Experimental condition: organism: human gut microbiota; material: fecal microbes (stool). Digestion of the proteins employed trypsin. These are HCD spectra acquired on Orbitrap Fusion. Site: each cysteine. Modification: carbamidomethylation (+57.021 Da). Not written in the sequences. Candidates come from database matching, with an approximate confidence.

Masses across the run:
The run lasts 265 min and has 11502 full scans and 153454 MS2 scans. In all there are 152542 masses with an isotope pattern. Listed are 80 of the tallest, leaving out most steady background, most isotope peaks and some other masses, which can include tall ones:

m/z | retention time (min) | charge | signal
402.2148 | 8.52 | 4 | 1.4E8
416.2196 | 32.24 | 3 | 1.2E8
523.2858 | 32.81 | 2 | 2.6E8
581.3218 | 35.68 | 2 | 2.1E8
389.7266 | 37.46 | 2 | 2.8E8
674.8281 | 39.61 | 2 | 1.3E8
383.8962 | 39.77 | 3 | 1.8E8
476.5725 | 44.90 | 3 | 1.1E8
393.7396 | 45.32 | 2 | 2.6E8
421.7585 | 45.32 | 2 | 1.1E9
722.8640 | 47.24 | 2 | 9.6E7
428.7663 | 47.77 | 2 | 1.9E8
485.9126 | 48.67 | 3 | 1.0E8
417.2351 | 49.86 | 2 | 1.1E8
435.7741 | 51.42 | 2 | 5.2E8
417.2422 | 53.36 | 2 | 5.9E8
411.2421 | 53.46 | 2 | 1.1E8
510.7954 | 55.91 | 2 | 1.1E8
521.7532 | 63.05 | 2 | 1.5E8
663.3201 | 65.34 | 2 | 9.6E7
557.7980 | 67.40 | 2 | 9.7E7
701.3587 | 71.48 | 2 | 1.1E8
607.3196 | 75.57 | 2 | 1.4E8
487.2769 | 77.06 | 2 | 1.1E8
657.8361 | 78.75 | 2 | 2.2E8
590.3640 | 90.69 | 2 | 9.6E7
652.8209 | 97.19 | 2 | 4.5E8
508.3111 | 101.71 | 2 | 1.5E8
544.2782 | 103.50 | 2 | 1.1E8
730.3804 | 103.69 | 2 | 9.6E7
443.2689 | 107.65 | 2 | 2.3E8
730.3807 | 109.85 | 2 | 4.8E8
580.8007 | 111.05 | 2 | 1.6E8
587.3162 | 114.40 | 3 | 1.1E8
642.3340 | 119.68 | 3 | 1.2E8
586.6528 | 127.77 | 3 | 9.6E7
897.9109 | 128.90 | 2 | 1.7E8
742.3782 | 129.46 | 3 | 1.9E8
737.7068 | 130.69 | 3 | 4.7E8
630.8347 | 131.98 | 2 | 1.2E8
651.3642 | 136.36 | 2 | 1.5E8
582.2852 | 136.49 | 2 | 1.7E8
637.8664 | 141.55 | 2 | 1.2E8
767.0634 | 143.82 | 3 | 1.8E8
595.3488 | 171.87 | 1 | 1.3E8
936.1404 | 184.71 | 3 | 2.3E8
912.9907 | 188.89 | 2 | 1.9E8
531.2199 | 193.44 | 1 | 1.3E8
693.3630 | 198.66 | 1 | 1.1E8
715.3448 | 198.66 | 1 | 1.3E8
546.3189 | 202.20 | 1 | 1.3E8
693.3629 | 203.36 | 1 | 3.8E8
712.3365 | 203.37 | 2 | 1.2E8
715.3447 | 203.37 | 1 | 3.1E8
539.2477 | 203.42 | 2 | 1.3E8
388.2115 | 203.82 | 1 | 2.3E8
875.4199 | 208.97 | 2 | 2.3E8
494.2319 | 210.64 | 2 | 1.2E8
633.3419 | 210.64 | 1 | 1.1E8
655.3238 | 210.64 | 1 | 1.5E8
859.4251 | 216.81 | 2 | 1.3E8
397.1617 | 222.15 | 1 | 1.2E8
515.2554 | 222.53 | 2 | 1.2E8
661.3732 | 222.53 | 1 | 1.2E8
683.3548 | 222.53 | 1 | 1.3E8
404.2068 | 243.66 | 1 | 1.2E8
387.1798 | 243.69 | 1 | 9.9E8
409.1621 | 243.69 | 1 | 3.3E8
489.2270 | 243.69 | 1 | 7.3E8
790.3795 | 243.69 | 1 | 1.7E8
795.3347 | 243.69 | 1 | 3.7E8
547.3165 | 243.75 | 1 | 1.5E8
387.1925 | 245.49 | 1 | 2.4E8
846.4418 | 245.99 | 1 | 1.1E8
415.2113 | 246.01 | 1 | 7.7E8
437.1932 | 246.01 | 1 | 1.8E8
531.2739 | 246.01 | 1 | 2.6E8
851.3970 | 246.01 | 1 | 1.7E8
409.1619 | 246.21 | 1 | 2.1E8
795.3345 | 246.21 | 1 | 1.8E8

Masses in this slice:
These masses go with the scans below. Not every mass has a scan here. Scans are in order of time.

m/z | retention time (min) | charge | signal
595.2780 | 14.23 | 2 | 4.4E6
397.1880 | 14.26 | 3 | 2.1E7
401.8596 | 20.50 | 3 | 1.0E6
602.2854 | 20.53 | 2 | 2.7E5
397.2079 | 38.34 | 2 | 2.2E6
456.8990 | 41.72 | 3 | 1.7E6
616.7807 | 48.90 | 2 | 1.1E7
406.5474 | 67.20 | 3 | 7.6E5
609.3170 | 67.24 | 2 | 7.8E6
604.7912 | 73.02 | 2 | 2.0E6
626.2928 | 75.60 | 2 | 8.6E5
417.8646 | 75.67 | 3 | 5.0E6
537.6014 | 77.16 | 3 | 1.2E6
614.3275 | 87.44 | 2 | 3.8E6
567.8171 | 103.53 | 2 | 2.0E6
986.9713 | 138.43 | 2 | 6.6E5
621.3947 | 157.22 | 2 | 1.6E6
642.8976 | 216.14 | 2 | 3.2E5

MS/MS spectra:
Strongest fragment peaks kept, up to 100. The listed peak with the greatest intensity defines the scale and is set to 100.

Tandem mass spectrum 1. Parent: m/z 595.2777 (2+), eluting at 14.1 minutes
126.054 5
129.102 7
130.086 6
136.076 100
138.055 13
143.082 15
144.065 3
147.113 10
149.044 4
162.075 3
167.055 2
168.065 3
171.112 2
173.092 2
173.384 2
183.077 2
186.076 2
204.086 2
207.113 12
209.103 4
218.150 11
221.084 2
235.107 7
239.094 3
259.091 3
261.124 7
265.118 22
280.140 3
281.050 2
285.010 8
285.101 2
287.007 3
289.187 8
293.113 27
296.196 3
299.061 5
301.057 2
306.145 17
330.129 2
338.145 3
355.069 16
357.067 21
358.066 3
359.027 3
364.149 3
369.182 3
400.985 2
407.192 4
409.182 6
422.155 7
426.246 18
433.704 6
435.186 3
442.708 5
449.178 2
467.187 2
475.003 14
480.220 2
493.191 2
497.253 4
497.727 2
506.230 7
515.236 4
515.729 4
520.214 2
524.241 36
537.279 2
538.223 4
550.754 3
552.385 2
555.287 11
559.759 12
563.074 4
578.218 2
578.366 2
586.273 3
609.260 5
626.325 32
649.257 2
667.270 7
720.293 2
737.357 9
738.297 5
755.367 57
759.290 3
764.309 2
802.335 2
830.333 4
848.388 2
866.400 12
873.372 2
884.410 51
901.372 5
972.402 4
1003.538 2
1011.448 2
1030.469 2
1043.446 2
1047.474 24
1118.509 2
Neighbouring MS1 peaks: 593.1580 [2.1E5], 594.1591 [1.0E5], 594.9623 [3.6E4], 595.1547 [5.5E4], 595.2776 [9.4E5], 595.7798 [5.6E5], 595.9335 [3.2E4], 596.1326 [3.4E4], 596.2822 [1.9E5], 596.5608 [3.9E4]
Candidate peptides: {"AAYEEAEHAAK": "very high, 99%"}
Ion assignments: 147.113 (y1); 218.150 (y2); 289.187 (y3); 426.246 (y4); 555.287 (y5); 626.325 (y6); 755.367 (y7); 884.410 (y8); 442.708 (y8 2+); 1047.474 (y9); 524.241 (y9 2+); 1118.509 (y10); 559.759 (y10 2+); 143.082 (b2); 306.145 (b3); 435.186 (b4); 764.309 (b7); 901.372 (b8); 972.402 (b9); 1043.446 (b10); 129.102 (y1-H2O); 130.086 (y1-NH3); 537.279 (y5-H2O); 737.357 (y7-H2O); 369.182 (y7-H2O 2+); 866.400 (y8-H2O); 433.704 (y8-H2O 2+); 515.236 (y9-H2O 2+); 515.729 (y9-NH3 2+); 550.754 (y10-H2O 2+); 407.192 (a4); 873.372 (a8); 586.273 (precursor-H2O 2+); 207.113 (internal AY-CO); 209.103 (internal HA); 235.107 (internal AY); 259.091 (internal EE); 265.118 (internal YE-CO); 280.140 (internal HAA); 293.113 (internal YE); 330.129 (internal EEA); 338.145 (internal AEH); 364.149 (internal AYE); 409.182 (internal AEHA); 422.155 (internal YEE); 467.187 (internal EAEH); 493.191 (internal AYEE); 136.076 (imm. Y)

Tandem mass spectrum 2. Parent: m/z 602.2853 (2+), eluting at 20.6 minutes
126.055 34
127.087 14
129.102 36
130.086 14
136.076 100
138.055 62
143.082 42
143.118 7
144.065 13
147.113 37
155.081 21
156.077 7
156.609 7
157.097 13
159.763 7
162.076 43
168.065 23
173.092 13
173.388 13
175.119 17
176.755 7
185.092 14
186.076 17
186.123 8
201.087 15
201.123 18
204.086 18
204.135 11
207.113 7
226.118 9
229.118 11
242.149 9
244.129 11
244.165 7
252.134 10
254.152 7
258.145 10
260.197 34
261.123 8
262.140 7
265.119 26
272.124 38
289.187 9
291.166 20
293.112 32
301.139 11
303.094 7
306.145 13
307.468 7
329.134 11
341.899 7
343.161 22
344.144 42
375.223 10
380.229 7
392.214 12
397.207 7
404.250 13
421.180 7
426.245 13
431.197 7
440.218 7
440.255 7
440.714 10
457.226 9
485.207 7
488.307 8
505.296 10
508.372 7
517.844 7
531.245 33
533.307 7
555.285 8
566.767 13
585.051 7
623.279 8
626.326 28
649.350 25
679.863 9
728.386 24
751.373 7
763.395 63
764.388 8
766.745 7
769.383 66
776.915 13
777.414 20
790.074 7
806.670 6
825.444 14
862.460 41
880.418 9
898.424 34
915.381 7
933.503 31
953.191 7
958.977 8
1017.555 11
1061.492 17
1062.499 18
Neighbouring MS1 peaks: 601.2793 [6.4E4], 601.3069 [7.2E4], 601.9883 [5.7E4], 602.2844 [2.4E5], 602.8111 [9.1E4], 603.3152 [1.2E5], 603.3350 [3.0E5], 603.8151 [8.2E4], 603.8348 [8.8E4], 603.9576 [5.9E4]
Against scan 1, this peptide measures about 14.02 Da heavier. Shared peaks include that scan's b2, b3, y1, y3, y4, y5 and y6. Moved by the same mass, divided by the ion's charge: that scan's b8 to 915.381, y7 to 769.383, y8 to 898.424, y9 to 1061.492, y9 2+ to 531.245.
Candidate peptides: {"AAYEE(+14.02)AEHAAK": "high, 90%"}
Ion assignments: 147.113 (y1); 289.187 (y3); 426.245 (y4); 555.285 (y5); 626.326 (y6); 769.383 (y7); 898.424 (y8); 1061.492 (y9); 531.245 (y9 2+); 566.767 (y10 2+); 143.082 (b2); 306.145 (b3); 915.381 (b8); 129.102 (y1-H2O); 130.086 (y1-NH3); 201.123 (y2-NH3); 751.373 (y7-H2O); 880.418 (y8-H2O); 440.714 (y8-H2O 2+); 344.144 (internal EE(+14.02)A); 136.076 (imm. Y); 1062.499 (y9 isotope)

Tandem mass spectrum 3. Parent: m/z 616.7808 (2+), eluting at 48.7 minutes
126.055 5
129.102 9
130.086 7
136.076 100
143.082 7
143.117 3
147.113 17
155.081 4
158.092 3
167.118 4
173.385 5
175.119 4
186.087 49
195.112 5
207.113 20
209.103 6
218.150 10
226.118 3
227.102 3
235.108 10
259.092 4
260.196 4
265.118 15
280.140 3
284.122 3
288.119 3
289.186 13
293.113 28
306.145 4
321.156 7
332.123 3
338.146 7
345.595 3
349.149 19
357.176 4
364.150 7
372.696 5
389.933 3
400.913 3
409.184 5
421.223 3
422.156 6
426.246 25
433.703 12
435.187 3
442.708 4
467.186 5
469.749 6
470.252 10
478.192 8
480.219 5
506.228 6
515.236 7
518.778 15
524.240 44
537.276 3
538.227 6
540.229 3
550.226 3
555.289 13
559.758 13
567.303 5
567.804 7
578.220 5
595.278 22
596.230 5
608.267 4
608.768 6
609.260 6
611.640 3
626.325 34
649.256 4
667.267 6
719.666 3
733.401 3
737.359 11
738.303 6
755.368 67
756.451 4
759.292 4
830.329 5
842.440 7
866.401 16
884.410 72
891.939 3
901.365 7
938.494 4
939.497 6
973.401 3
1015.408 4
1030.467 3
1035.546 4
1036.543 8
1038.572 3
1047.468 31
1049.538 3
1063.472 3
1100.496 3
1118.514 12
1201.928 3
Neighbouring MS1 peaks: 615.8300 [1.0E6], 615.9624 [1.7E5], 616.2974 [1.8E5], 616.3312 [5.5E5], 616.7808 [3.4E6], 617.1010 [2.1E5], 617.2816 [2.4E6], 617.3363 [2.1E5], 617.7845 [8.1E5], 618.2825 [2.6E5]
Against scan 1, this peptide measures about 43.01 Da heavier. Recurring here: scan 1's y6, y7, y8, y8 2+, y9, y9 2+, y10 and y10 2+. Moved by the same mass: scan 1's b2 to 186.087, b3 to 349.149, b4 to 478.192, b9 to 1015.408.
Candidate peptides: {"(+43.01)-AAYEEAEHAAK": "high, 85%", "anything else": "very low, 15%"}
Ion assignments: 147.113 (y1); 218.150 (y2); 289.186 (y3); 426.246 (y4); 555.289 (y5); 626.325 (y6); 755.368 (y7); 884.410 (y8); 442.708 (y8 2+); 1047.468 (y9); 524.240 (y9 2+); 1118.514 (y10); 559.758 (y10 2+); 186.087 (b2); 349.149 (b3); 478.192 (b4); 1015.408 (b9); 129.102 (y1-H2O); 130.086 (y1-NH3); 537.276 (y5-H2O); 737.359 (y7-H2O); 866.401 (y8-H2O); 433.703 (y8-H2O 2+); 515.236 (y9-H2O 2+); 1100.496 (y10-H2O); 158.092 (a2); 321.156 (a3); 608.267 (precursor-NH3 2+); 143.082 (internal AA); 207.113 (internal AY-CO); 209.103 (internal HA); 235.108 (internal AY); 259.092 (internal EE); 265.118 (internal YE-CO); 280.140 (internal HAA); 293.113 (internal YE); 338.146 (internal AEH); 364.150 (internal AYE); 409.184 (internal AEHA); 422.156 (internal YEE); 467.186 (internal EAEH); 136.076 (imm. Y); 608.768 (precursor-NH3 2+ isotope)

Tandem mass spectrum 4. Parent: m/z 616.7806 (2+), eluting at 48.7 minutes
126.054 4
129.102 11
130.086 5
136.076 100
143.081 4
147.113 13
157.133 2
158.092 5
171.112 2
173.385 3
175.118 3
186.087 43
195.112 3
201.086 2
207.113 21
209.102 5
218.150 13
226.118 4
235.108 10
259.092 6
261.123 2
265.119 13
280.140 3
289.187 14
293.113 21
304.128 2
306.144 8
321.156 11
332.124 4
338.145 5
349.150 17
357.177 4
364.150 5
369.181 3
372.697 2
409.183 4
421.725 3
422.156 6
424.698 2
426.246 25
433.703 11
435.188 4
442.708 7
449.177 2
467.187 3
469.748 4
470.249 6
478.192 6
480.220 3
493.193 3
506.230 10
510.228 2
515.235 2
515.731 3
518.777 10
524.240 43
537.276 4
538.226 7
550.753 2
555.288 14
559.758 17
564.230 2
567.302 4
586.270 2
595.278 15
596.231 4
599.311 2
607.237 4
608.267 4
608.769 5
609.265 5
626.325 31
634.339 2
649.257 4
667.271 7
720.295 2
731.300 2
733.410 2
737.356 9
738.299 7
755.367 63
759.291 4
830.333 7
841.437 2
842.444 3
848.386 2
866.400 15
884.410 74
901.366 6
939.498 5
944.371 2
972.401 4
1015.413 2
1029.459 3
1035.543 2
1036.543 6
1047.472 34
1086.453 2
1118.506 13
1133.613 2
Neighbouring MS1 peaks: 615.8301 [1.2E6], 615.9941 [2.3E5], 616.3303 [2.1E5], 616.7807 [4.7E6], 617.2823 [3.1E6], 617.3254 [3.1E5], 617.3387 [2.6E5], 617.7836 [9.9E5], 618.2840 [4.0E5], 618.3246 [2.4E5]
Same precursor as scan 3 and at about the same time. Shared peaks include that scan's y6, y7, y8, y8 2+, y9, y9 2+, y10 and y10 2+.
Candidate peptides: {"(+43.01)-AAYEEAEHAAK": "high, 85%", "anything else": "very low, 15%"}
Ion assignments: 147.113 (y1); 218.150 (y2); 289.187 (y3); 426.246 (y4); 555.288 (y5); 626.325 (y6); 755.367 (y7); 884.410 (y8); 442.708 (y8 2+); 1047.472 (y9); 524.240 (y9 2+); 1118.506 (y10); 559.758 (y10 2+); 186.087 (b2); 349.150 (b3); 478.192 (b4); 607.237 (b5); 944.371 (b8); 1015.413 (b9); 1086.453 (b10); 129.102 (y1-H2O); 130.086 (y1-NH3); 537.276 (y5-H2O); 737.356 (y7-H2O); 369.181 (y7-H2O 2+); 866.400 (y8-H2O); 433.703 (y8-H2O 2+); 1029.459 (y9-H2O); 515.235 (y9-H2O 2+); 515.731 (y9-NH3 2+); 550.753 (y10-H2O 2+); 158.092 (a2); 321.156 (a3); 608.267 (precursor-NH3 2+); 143.081 (internal AA); 201.086 (internal EA); 207.113 (internal AY-CO); 209.102 (internal HA); 235.108 (internal AY); 259.092 (internal EE); 265.119 (internal YE-CO); 280.140 (internal HAA); 293.113 (internal YE); 338.145 (internal AEH); 364.150 (internal AYE); 409.183 (internal AEHA); 422.156 (internal YEE); 467.187 (internal EAEH); 493.193 (internal AYEE); 136.076 (imm. Y); 608.769 (precursor-NH3 2+ isotope)

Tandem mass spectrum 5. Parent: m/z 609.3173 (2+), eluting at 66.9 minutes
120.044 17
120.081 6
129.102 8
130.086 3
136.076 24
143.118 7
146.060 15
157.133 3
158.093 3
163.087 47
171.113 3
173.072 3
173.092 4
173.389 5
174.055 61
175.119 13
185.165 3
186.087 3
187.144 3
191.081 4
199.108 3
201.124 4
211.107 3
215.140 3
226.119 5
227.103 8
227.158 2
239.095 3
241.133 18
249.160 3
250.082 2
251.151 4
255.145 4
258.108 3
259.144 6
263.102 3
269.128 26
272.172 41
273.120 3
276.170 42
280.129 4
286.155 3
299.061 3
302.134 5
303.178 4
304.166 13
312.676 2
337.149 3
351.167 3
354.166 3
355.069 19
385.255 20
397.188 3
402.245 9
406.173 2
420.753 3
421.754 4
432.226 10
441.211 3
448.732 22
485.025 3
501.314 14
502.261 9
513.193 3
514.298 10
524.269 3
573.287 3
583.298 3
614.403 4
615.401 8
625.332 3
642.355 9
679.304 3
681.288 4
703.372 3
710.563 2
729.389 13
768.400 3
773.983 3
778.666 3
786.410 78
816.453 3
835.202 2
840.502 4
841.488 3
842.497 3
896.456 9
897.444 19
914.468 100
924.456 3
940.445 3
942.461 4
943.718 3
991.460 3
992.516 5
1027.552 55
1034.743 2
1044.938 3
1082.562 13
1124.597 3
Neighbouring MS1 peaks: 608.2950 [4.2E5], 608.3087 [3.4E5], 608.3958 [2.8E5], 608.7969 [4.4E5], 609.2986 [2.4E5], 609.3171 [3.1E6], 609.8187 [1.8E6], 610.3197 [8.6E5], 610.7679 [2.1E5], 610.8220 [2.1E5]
Candidate peptides: {"W(+3.99)LQGSQELPR": "high, 90%"}
Ion assignments: 175.119 (y1); 272.172 (y2); 385.255 (y3); 514.298 (y4); 642.355 (y5); 729.389 (y6); 786.410 (y7); 914.468 (y8); 1027.552 (y9); 304.166 (b2); 432.226 (b3); 158.093 (y1-NH3); 255.145 (y2-NH3); 625.332 (y5-NH3); 312.676 (y5-H2O 2+); 768.400 (y7-H2O); 896.456 (y8-H2O); 897.444 (y8-NH3); 448.732 (y8-H2O 2+); 286.155 (b2-H2O); 163.087 (a1); 276.170 (a2); 186.087 (internal QG); 258.108 (internal QE); 273.120 (internal QGS)

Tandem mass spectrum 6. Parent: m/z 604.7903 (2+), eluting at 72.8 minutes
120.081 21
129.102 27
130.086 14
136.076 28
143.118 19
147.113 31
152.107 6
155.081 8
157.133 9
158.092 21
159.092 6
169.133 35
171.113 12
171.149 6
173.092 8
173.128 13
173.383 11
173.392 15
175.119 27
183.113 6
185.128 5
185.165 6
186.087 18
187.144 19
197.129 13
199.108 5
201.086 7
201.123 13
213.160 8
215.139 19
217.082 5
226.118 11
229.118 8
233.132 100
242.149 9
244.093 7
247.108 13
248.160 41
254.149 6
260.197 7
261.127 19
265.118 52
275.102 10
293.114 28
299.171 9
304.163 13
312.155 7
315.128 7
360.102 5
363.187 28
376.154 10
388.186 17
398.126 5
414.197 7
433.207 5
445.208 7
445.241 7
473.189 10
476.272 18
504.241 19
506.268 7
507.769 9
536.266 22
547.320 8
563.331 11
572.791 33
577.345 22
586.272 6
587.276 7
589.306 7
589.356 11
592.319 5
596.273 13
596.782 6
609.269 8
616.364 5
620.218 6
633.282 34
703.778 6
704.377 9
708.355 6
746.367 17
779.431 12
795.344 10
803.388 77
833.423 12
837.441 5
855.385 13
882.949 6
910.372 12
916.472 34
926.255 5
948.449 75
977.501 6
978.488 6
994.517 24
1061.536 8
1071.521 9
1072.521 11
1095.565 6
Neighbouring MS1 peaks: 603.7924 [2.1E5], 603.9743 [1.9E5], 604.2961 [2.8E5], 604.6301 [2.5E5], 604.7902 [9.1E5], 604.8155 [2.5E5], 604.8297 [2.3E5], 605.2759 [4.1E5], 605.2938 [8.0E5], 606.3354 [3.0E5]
Candidate peptides: {"M(+15.99)IDEDLIDTK": "very high, 99%"}
Ion assignments: 147.113 (y1); 248.160 (y2); 363.187 (y3); 476.272 (y4); 589.356 (y5); 704.377 (y6); 833.423 (y7); 948.449 (y8); 1061.536 (y9); 261.127 (b2); 376.154 (b3); 620.218 (b5); 129.102 (y1-H2O); 130.086 (y1-NH3); 197.129 (b2-CH4SO); 312.155 (b3-CH4SO); 233.132 (a2); 572.791 (precursor-CH4SO 2+); 596.273 (precursor-NH3 2+); 360.102 (internal DED); 473.189 (internal IDED)

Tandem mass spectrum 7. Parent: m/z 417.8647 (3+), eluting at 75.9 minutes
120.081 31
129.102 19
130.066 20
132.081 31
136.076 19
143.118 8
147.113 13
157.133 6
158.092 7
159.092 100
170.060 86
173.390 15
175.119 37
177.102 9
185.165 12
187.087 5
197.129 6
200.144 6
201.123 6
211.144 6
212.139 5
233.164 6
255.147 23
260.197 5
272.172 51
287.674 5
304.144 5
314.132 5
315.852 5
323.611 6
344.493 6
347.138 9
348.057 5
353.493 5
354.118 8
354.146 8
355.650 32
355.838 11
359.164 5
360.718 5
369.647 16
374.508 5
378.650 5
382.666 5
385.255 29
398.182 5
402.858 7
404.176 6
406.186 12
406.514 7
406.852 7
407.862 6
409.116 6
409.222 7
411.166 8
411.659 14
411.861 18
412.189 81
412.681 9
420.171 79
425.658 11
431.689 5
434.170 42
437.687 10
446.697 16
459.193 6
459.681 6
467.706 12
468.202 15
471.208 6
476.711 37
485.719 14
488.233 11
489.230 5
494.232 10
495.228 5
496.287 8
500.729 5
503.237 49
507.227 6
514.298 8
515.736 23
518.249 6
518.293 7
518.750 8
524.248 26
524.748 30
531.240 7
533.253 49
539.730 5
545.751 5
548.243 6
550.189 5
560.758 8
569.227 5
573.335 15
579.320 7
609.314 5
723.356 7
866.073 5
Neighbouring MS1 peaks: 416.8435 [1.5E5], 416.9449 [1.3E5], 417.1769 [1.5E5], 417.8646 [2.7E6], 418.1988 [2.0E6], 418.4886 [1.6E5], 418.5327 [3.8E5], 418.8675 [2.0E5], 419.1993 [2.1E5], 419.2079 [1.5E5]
Against scan 5, this peptide measures about 33.95 Da heavier. Shared peaks include scan 5's y1, y2 and y3.
Candidate peptides: {"WLQGSQELPR with a calcium ion in place of two protons (+37.947 Da) (unlocalised)": "high, 90%"}
Ion assignments: 175.119 (y1); 272.172 (y2); 385.255 (y3); 412.681 (y7 2+); 476.711 (y8 2+); 533.253 (y9 2+); 355.838 (y9 3+); 158.092 (y1-NH3); 255.147 (y2-NH3); 467.706 (y8-H2O 2+); 468.202 (y8-NH3 2+); 524.248 (y9-H2O 2+); 411.861 (precursor-H2O 3+); 412.189 (precursor-NH3 3+); 159.092 (imm. W); 524.748 (y9-H2O 2+ isotope)

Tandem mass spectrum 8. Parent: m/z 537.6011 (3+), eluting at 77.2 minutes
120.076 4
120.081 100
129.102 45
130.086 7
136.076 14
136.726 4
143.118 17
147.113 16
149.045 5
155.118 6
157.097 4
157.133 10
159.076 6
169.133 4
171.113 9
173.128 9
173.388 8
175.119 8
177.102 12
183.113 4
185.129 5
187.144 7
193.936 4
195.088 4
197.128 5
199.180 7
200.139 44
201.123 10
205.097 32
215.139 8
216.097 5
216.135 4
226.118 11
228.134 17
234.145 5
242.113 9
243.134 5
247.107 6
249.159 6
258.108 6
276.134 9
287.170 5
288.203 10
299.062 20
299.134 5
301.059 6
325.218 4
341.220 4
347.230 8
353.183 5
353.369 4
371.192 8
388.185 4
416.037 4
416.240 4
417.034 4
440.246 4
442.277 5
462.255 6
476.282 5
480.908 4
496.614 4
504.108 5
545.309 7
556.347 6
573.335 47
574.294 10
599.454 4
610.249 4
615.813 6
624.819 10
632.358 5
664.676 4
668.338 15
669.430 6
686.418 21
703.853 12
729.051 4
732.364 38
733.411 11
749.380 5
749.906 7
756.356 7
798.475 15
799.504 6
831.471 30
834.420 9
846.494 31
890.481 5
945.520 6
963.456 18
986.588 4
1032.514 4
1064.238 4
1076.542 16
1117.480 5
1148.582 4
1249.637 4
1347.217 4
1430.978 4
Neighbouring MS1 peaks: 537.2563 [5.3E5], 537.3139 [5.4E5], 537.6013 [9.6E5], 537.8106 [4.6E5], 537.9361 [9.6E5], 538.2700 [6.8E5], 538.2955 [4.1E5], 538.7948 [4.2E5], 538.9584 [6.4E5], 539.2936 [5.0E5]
Candidate peptides: {"FGASTALEDEKDLSK": "very high, 99%"}
Ion assignments: 147.113 (y1); 234.145 (y2); 347.230 (y3); 462.255 (y4); 834.420 (y7); 963.456 (y8); 1076.542 (y9); 574.294 (y10 2+); 624.819 (y11 2+); 668.338 (y12 2+); 703.853 (y13 2+); 732.364 (y14 2+); 205.097 (b2); 276.134 (b3); 129.102 (y1-H2O); 130.086 (y1-NH3); 216.135 (y2-H2O); 615.813 (y11-H2O 2+); 177.102 (a2); 216.097 (internal GAS); 120.081 (imm. F)

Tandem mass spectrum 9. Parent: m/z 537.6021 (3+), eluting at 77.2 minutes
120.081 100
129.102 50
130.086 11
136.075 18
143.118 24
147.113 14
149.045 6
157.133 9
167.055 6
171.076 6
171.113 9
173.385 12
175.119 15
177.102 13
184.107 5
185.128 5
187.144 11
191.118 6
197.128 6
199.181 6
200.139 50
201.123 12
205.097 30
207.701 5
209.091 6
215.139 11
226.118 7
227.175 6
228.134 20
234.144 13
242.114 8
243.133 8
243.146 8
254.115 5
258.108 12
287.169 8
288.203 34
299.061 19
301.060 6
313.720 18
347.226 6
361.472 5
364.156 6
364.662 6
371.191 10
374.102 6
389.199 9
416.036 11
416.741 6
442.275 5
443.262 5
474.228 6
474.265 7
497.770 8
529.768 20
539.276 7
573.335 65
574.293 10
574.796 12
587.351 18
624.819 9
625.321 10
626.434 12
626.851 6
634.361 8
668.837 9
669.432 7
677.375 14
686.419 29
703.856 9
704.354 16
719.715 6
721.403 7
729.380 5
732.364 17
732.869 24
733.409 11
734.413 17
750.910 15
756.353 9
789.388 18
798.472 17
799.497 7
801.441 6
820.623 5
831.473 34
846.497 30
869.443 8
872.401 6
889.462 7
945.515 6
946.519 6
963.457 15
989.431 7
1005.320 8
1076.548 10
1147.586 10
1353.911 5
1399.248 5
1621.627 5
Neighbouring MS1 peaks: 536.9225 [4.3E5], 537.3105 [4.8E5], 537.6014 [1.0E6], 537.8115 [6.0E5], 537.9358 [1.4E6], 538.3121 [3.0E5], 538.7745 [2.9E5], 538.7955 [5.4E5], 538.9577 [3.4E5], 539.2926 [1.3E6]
The same precursor as scan 8 and at about the same time. The peaks in common include that scan's y2, y3, y8, y9, y10 2+, y11 2+, y13 2+ and y14 2+.
Candidate peptides: {"FGASTALEDEKDLSK": "very high, 99%"}
Ion assignments: 147.113 (y1); 234.144 (y2); 347.226 (y3); 963.457 (y8); 1076.548 (y9); 1147.586 (y10); 574.293 (y10 2+); 624.819 (y11 2+); 703.856 (y13 2+); 732.364 (y14 2+); 205.097 (b2); 129.102 (y1-H2O); 130.086 (y1-NH3); 287.169 (y5-NH3 2+); 529.768 (y9-H2O 2+); 177.102 (a2); 120.081 (imm. F); 574.796 (y10 2+ isotope); 625.321 (y11 2+ isotope); 704.354 (y13 2+ isotope); 732.869 (y14 2+ isotope)

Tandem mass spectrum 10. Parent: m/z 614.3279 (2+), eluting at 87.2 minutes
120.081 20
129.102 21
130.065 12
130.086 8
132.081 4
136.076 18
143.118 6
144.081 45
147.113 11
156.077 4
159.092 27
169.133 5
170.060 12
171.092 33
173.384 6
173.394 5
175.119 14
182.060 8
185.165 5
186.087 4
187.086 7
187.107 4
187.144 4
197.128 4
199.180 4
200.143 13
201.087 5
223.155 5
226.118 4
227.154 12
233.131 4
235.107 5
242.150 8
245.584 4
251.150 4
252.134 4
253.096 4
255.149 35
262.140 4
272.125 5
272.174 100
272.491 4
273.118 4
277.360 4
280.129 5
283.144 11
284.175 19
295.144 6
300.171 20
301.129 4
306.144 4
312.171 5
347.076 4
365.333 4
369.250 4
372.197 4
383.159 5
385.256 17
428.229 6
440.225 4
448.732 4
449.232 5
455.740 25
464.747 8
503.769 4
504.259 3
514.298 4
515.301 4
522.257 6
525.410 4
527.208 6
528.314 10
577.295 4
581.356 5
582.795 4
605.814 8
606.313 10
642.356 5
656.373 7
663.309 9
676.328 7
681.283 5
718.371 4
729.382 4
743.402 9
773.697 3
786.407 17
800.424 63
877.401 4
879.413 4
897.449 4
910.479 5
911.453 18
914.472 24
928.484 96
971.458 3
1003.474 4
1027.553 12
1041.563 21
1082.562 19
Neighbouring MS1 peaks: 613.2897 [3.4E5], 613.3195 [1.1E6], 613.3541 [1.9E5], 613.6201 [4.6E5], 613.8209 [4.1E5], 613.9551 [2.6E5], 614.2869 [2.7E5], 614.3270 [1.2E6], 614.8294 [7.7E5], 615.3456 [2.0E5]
Against scan 5, this peptide measures about 10.02 Da heavier. Shared peaks include that scan's y1, y2 and y3.
Candidate peptides: {"WLQGSQE(+14.02)LPR": "high, 90%"}
Ion assignments: 175.119 (y1); 272.174 (y2); 385.256 (y3); 528.314 (y4); 656.373 (y5); 743.402 (y6); 800.424 (y7); 928.484 (y8); 464.747 (y8 2+); 1041.563 (y9); 300.171 (b2); 428.229 (b3); 255.149 (y2-NH3); 910.479 (y8-H2O); 911.453 (y8-NH3); 455.740 (y8-H2O 2+); 605.814 (precursor-NH3 2+); 186.087 (internal QG); 242.150 (internal LQ); 272.125 (internal QE(+14.02)); 273.118 (internal QGS); 159.092 (imm. W); 606.313 (precursor-NH3 2+ isotope)

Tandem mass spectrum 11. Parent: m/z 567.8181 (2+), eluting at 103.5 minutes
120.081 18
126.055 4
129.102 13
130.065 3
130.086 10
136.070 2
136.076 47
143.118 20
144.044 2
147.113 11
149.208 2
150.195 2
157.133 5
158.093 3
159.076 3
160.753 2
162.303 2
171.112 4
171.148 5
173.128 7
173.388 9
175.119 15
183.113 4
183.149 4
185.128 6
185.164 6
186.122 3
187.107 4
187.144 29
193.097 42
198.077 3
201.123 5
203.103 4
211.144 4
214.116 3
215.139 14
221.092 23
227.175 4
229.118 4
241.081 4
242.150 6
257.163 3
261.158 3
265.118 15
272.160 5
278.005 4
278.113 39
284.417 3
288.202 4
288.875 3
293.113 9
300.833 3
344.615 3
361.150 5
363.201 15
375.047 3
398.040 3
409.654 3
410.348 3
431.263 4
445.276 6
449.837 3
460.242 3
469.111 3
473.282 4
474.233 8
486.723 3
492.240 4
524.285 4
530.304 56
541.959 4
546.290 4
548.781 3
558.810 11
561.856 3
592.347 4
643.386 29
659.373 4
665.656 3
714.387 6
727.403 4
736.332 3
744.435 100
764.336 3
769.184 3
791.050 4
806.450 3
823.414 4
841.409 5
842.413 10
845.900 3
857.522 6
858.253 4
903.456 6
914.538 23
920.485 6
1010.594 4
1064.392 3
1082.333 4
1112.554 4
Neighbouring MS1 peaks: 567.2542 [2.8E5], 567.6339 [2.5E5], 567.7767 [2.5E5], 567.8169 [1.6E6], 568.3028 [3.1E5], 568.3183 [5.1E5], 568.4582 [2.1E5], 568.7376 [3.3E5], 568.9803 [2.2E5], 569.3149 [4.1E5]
Candidate peptides: {"GYGITIGNALR": "moderate, 70%", "GYGITLGNALR": "very low, 25%"}
Mass alone cannot separate the I and L versions.
Ion assignments (top candidate): 175.119 (y1); 288.202 (y2); 473.282 (y4); 530.304 (y5); 643.386 (y6); 744.435 (y7); 857.522 (y8); 914.538 (y9); 221.092 (b2); 278.113 (b3); 492.240 (b5); 158.093 (y1-NH3); 727.403 (y7-NH3); 474.233 (b5-H2O); 193.097 (a2); 558.810 (precursor-H2O 2+); 143.118 (internal GI-CO); 157.133 (internal AL-CO); 171.112 (internal GI); 185.128 (internal AL); 187.144 (internal IT-CO); 215.139 (internal IT); 272.160 (internal GIT); 136.076 (imm. Y)

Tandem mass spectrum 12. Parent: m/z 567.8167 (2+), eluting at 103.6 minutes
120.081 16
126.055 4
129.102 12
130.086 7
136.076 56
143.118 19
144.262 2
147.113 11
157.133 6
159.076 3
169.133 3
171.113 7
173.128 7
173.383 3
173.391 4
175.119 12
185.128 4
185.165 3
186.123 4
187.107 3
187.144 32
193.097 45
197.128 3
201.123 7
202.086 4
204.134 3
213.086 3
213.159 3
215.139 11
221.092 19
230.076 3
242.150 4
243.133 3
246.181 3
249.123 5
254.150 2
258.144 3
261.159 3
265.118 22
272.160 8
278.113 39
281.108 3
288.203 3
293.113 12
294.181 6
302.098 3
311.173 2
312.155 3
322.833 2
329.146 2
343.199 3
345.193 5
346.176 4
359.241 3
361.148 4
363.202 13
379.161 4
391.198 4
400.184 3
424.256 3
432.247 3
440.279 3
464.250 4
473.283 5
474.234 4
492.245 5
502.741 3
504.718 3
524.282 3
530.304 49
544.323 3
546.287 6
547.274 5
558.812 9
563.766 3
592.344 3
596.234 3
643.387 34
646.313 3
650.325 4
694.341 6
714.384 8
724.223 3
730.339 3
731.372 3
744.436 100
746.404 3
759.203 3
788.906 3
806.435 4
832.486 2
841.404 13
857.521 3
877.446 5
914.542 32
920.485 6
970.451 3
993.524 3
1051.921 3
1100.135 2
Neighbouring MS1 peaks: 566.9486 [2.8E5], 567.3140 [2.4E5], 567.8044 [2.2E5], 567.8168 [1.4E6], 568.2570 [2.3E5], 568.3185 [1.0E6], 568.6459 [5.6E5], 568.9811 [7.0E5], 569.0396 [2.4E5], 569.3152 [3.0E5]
Candidate peptides: {"GYGITIGNALR": "moderate, 70%", "GYGITLGNALR": "very low, 25%"}
Mass alone cannot separate the I and L versions.
Ion assignments (top candidate): 175.119 (y1); 288.203 (y2); 359.241 (y3); 473.283 (y4); 530.304 (y5); 643.387 (y6); 744.436 (y7); 857.521 (y8); 914.542 (y9); 221.092 (b2); 278.113 (b3); 391.198 (b4); 492.245 (b5); 474.234 (b5-H2O); 193.097 (a2); 363.202 (a4); 464.250 (a5); 558.812 (precursor-H2O 2+); 143.118 (internal GI-CO); 157.133 (internal AL-CO); 171.113 (internal GI); 185.128 (internal AL); 187.144 (internal IT-CO); 197.128 (internal IT-H2O); 215.139 (internal IT); 254.150 (internal GIT-H2O); 272.160 (internal GIT); 136.076 (imm. Y)

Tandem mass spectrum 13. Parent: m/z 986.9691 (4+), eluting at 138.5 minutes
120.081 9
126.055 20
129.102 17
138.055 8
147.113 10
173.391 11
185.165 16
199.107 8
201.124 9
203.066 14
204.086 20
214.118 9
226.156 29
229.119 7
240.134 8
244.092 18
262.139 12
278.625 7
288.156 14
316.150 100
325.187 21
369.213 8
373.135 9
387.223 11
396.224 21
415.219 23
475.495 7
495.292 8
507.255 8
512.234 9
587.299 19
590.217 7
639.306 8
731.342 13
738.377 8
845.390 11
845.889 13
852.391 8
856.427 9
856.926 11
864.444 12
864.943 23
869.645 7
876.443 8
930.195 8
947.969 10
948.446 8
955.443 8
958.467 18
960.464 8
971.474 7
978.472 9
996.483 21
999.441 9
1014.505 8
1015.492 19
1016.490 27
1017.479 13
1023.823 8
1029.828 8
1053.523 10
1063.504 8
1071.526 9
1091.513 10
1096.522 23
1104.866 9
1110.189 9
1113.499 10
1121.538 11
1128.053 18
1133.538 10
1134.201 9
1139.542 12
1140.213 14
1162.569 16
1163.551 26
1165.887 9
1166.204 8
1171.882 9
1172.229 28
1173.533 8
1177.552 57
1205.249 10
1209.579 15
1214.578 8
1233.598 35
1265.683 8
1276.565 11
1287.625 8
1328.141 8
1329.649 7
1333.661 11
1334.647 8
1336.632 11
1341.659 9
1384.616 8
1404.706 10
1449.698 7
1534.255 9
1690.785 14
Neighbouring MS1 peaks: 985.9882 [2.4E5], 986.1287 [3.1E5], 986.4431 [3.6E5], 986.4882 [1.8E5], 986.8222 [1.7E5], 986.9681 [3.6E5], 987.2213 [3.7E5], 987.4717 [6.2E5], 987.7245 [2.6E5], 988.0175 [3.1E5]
Candidate peptides: {"SDLVNEEATGQFHVYPELPKPSISSNN(+203.08)SNPVEDK": "very low, 5%", "SDLVNEEATGQFHVYPELPKPSISSNNSN(+203.08)PVEDK": "very low, 5%", "SDLVNEEATGQFHVYPELPKPSISSN(+203.08)NSNPVEDK": "very low, 5%", "SDLVNEEATGQFHVYPELPKPSISS(+203.08)NNSNPVEDK": "very low, 5%", "anything else": "moderate, 80%"}
The doubt is over which residue is modified.
Ion assignments (top candidate): 147.113 (y1); 262.139 (y2); 587.299 (y5); 958.467 (y16 2+); 639.306 (y16 3+); 1209.579 (y20 2+); 1029.828 (y26 3+); 1053.523 (y27 3+); 1096.522 (y28 3+); 1139.542 (y29 3+); 1177.552 (y30 3+); 203.066 (b2); 316.150 (b3); 415.219 (b4); 1690.785 (b15); 845.889 (b15 2+); 1015.492 (b18 2+); 1128.053 (b20 2+); 129.102 (y1-H2O); 512.234 (b5-NH3); 999.441 (b10-NH3); 288.156 (a3); 387.223 (a4); 373.135 (internal NEE); 120.081 (imm. F)

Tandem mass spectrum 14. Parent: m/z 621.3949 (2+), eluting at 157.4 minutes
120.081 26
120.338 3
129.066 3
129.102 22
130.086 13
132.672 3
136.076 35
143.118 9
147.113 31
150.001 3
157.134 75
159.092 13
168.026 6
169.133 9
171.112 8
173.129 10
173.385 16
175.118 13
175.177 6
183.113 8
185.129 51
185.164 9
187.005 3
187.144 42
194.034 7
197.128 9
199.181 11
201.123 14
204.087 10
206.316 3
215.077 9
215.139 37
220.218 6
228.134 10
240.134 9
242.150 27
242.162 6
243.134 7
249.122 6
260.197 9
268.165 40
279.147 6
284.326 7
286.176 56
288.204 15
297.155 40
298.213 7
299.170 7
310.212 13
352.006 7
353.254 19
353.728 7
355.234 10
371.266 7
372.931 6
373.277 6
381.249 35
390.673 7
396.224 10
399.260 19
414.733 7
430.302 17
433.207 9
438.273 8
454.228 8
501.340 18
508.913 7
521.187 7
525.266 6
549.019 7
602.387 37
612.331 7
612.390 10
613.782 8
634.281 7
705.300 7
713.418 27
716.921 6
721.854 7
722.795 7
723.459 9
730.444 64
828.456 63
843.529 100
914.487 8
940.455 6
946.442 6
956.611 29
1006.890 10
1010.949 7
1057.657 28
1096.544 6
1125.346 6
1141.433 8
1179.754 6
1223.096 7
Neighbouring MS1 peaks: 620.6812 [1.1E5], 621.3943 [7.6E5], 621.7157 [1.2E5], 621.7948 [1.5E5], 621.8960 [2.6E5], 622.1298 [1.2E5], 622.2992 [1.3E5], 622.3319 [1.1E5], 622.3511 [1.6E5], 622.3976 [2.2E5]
Candidate peptides: {"ALTLLQTAGLLK": "very high, 99%"}
Ion assignments: 147.113 (y1); 260.197 (y2); 373.277 (y3); 430.302 (y4); 501.340 (y5); 602.387 (y6); 730.444 (y7); 843.529 (y8); 956.611 (y9); 1057.657 (y10); 185.129 (b2); 286.176 (b3); 399.260 (b4); 129.102 (y1-H2O); 130.086 (y1-NH3); 713.418 (y7-NH3); 268.165 (b3-H2O); 381.249 (b4-H2O); 157.134 (a2); 371.266 (a4); 612.390 (precursor-H2O 2+); 129.066 (internal AG); 143.118 (internal GL-CO); 171.112 (internal GL); 187.144 (internal LT-CO); 197.128 (internal LT-H2O); 215.139 (internal LT); 242.150 (internal LQ); 355.234 (internal LLQ)

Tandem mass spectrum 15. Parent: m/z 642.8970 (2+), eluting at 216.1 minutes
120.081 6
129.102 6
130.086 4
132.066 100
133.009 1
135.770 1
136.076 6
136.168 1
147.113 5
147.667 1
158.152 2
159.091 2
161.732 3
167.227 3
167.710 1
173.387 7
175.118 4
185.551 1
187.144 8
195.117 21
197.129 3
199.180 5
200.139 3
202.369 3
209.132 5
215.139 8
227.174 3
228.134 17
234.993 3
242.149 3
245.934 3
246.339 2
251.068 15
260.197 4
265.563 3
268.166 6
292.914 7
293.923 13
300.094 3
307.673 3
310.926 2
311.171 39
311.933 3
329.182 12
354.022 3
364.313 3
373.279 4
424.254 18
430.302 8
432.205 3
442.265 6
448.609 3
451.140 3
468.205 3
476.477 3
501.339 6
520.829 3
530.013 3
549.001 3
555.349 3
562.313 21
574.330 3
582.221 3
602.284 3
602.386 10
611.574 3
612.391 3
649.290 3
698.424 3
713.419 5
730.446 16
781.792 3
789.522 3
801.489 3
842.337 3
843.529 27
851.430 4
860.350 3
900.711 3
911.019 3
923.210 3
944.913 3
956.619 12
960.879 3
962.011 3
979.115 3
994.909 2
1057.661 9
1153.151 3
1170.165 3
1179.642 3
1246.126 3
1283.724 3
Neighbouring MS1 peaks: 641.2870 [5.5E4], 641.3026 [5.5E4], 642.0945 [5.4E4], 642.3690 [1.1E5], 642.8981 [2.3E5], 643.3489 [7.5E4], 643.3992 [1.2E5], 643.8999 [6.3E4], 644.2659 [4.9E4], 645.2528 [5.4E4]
Relative to scan 14, the neutral mass is about 43.00 Da heavier. Recurring here: scan 14's y3, y4, y5, y6, y7, y8, y9 and y10. Moved by the same mass: that scan's b2 to 228.134, b3 to 329.182, b4 to 442.265.
Candidate peptides: {"(+43.01)-ALTLLQTAGLLK": "high, 85%", "anything else": "very low, 15%"}
Ion assignments: 147.113 (y1); 260.197 (y2); 373.279 (y3); 430.302 (y4); 501.339 (y5); 602.386 (y6); 730.446 (y7); 843.529 (y8); 956.619 (y9); 1057.661 (y10); 228.134 (b2); 329.182 (b3); 442.265 (b4); 555.349 (b5); 129.102 (y1-H2O); 130.086 (y1-NH3); 713.419 (y7-NH3); 311.171 (b3-H2O); 424.254 (b4-H2O); 200.139 (a2); 242.149 (internal AGL)

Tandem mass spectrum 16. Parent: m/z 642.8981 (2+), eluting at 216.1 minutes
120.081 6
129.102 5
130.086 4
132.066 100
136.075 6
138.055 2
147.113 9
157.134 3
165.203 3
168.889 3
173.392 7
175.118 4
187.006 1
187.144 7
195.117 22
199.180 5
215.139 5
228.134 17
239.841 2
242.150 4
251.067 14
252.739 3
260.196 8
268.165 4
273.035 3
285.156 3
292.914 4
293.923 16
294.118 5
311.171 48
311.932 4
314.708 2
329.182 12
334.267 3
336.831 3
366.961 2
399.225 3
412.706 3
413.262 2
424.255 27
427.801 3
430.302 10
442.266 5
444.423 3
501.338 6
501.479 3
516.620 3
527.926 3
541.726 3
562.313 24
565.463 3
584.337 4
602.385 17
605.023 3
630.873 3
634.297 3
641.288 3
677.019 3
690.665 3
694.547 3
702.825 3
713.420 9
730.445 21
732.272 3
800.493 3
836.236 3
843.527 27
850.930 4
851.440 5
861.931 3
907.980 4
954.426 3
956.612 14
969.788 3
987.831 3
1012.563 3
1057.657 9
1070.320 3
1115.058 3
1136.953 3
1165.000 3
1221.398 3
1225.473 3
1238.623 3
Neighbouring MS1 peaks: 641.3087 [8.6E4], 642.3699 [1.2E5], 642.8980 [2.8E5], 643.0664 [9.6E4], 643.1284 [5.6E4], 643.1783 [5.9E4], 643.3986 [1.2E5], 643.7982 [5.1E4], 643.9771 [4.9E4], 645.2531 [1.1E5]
Same precursor as scan 15 and at about the same time. Recurring here: that scan's y2, y4, y5, y6, y7, y8, y9 and y10.
Candidate peptides: {"(+43.01)-ALTLLQTAGLLK": "high, 85%", "anything else": "very low, 15%"}
Ion assignments: 147.113 (y1); 260.196 (y2); 430.302 (y4); 501.338 (y5); 602.385 (y6); 730.445 (y7); 843.527 (y8); 956.612 (y9); 1057.657 (y10); 228.134 (b2); 329.182 (b3); 442.266 (b4); 129.102 (y1-H2O); 130.086 (y1-NH3); 713.420 (y7-NH3); 413.262 (y8-H2O 2+); 311.171 (b3-H2O); 424.255 (b4-H2O); 242.150 (internal AGL)

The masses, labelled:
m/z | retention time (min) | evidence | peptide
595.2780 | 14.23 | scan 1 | AAYEEAEHAAK
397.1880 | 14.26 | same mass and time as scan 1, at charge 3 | AAYEEAEHAAK
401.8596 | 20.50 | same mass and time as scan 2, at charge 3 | AAYEE(+14.02)AEHAAK
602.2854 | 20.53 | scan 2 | AAYEE(+14.02)AEHAAK
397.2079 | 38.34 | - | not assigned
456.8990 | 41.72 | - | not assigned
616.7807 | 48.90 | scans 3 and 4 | (+43.01)-AAYEEAEHAAK
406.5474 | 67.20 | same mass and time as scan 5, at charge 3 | W(+3.99)LQGSQELPR
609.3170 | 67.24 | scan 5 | W(+3.99)LQGSQELPR
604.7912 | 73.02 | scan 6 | M(+15.99)IDEDLIDTK
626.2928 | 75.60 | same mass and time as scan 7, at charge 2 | WLQGSQELPR with a calcium ion in place of two protons (+37.947 Da) (unlocalised)
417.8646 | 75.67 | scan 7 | WLQGSQELPR, carrying a calcium ion in place of two protons (+37.947 Da) at an undetermined site
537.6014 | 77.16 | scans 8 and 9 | FGASTALEDEKDLSK
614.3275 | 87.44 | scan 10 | WLQGSQE(+14.02)LPR
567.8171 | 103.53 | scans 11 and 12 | GYGITIGNALR (I or L uncertain)
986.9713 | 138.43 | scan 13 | SDLVNEEATGQFHVYPELPKPSISSNN(+203.08)SNPVEDK (only a guess)
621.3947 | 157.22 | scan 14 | ALTLLQTAGLLK
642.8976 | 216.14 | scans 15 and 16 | (+43.01)-ALTLLQTAGLLK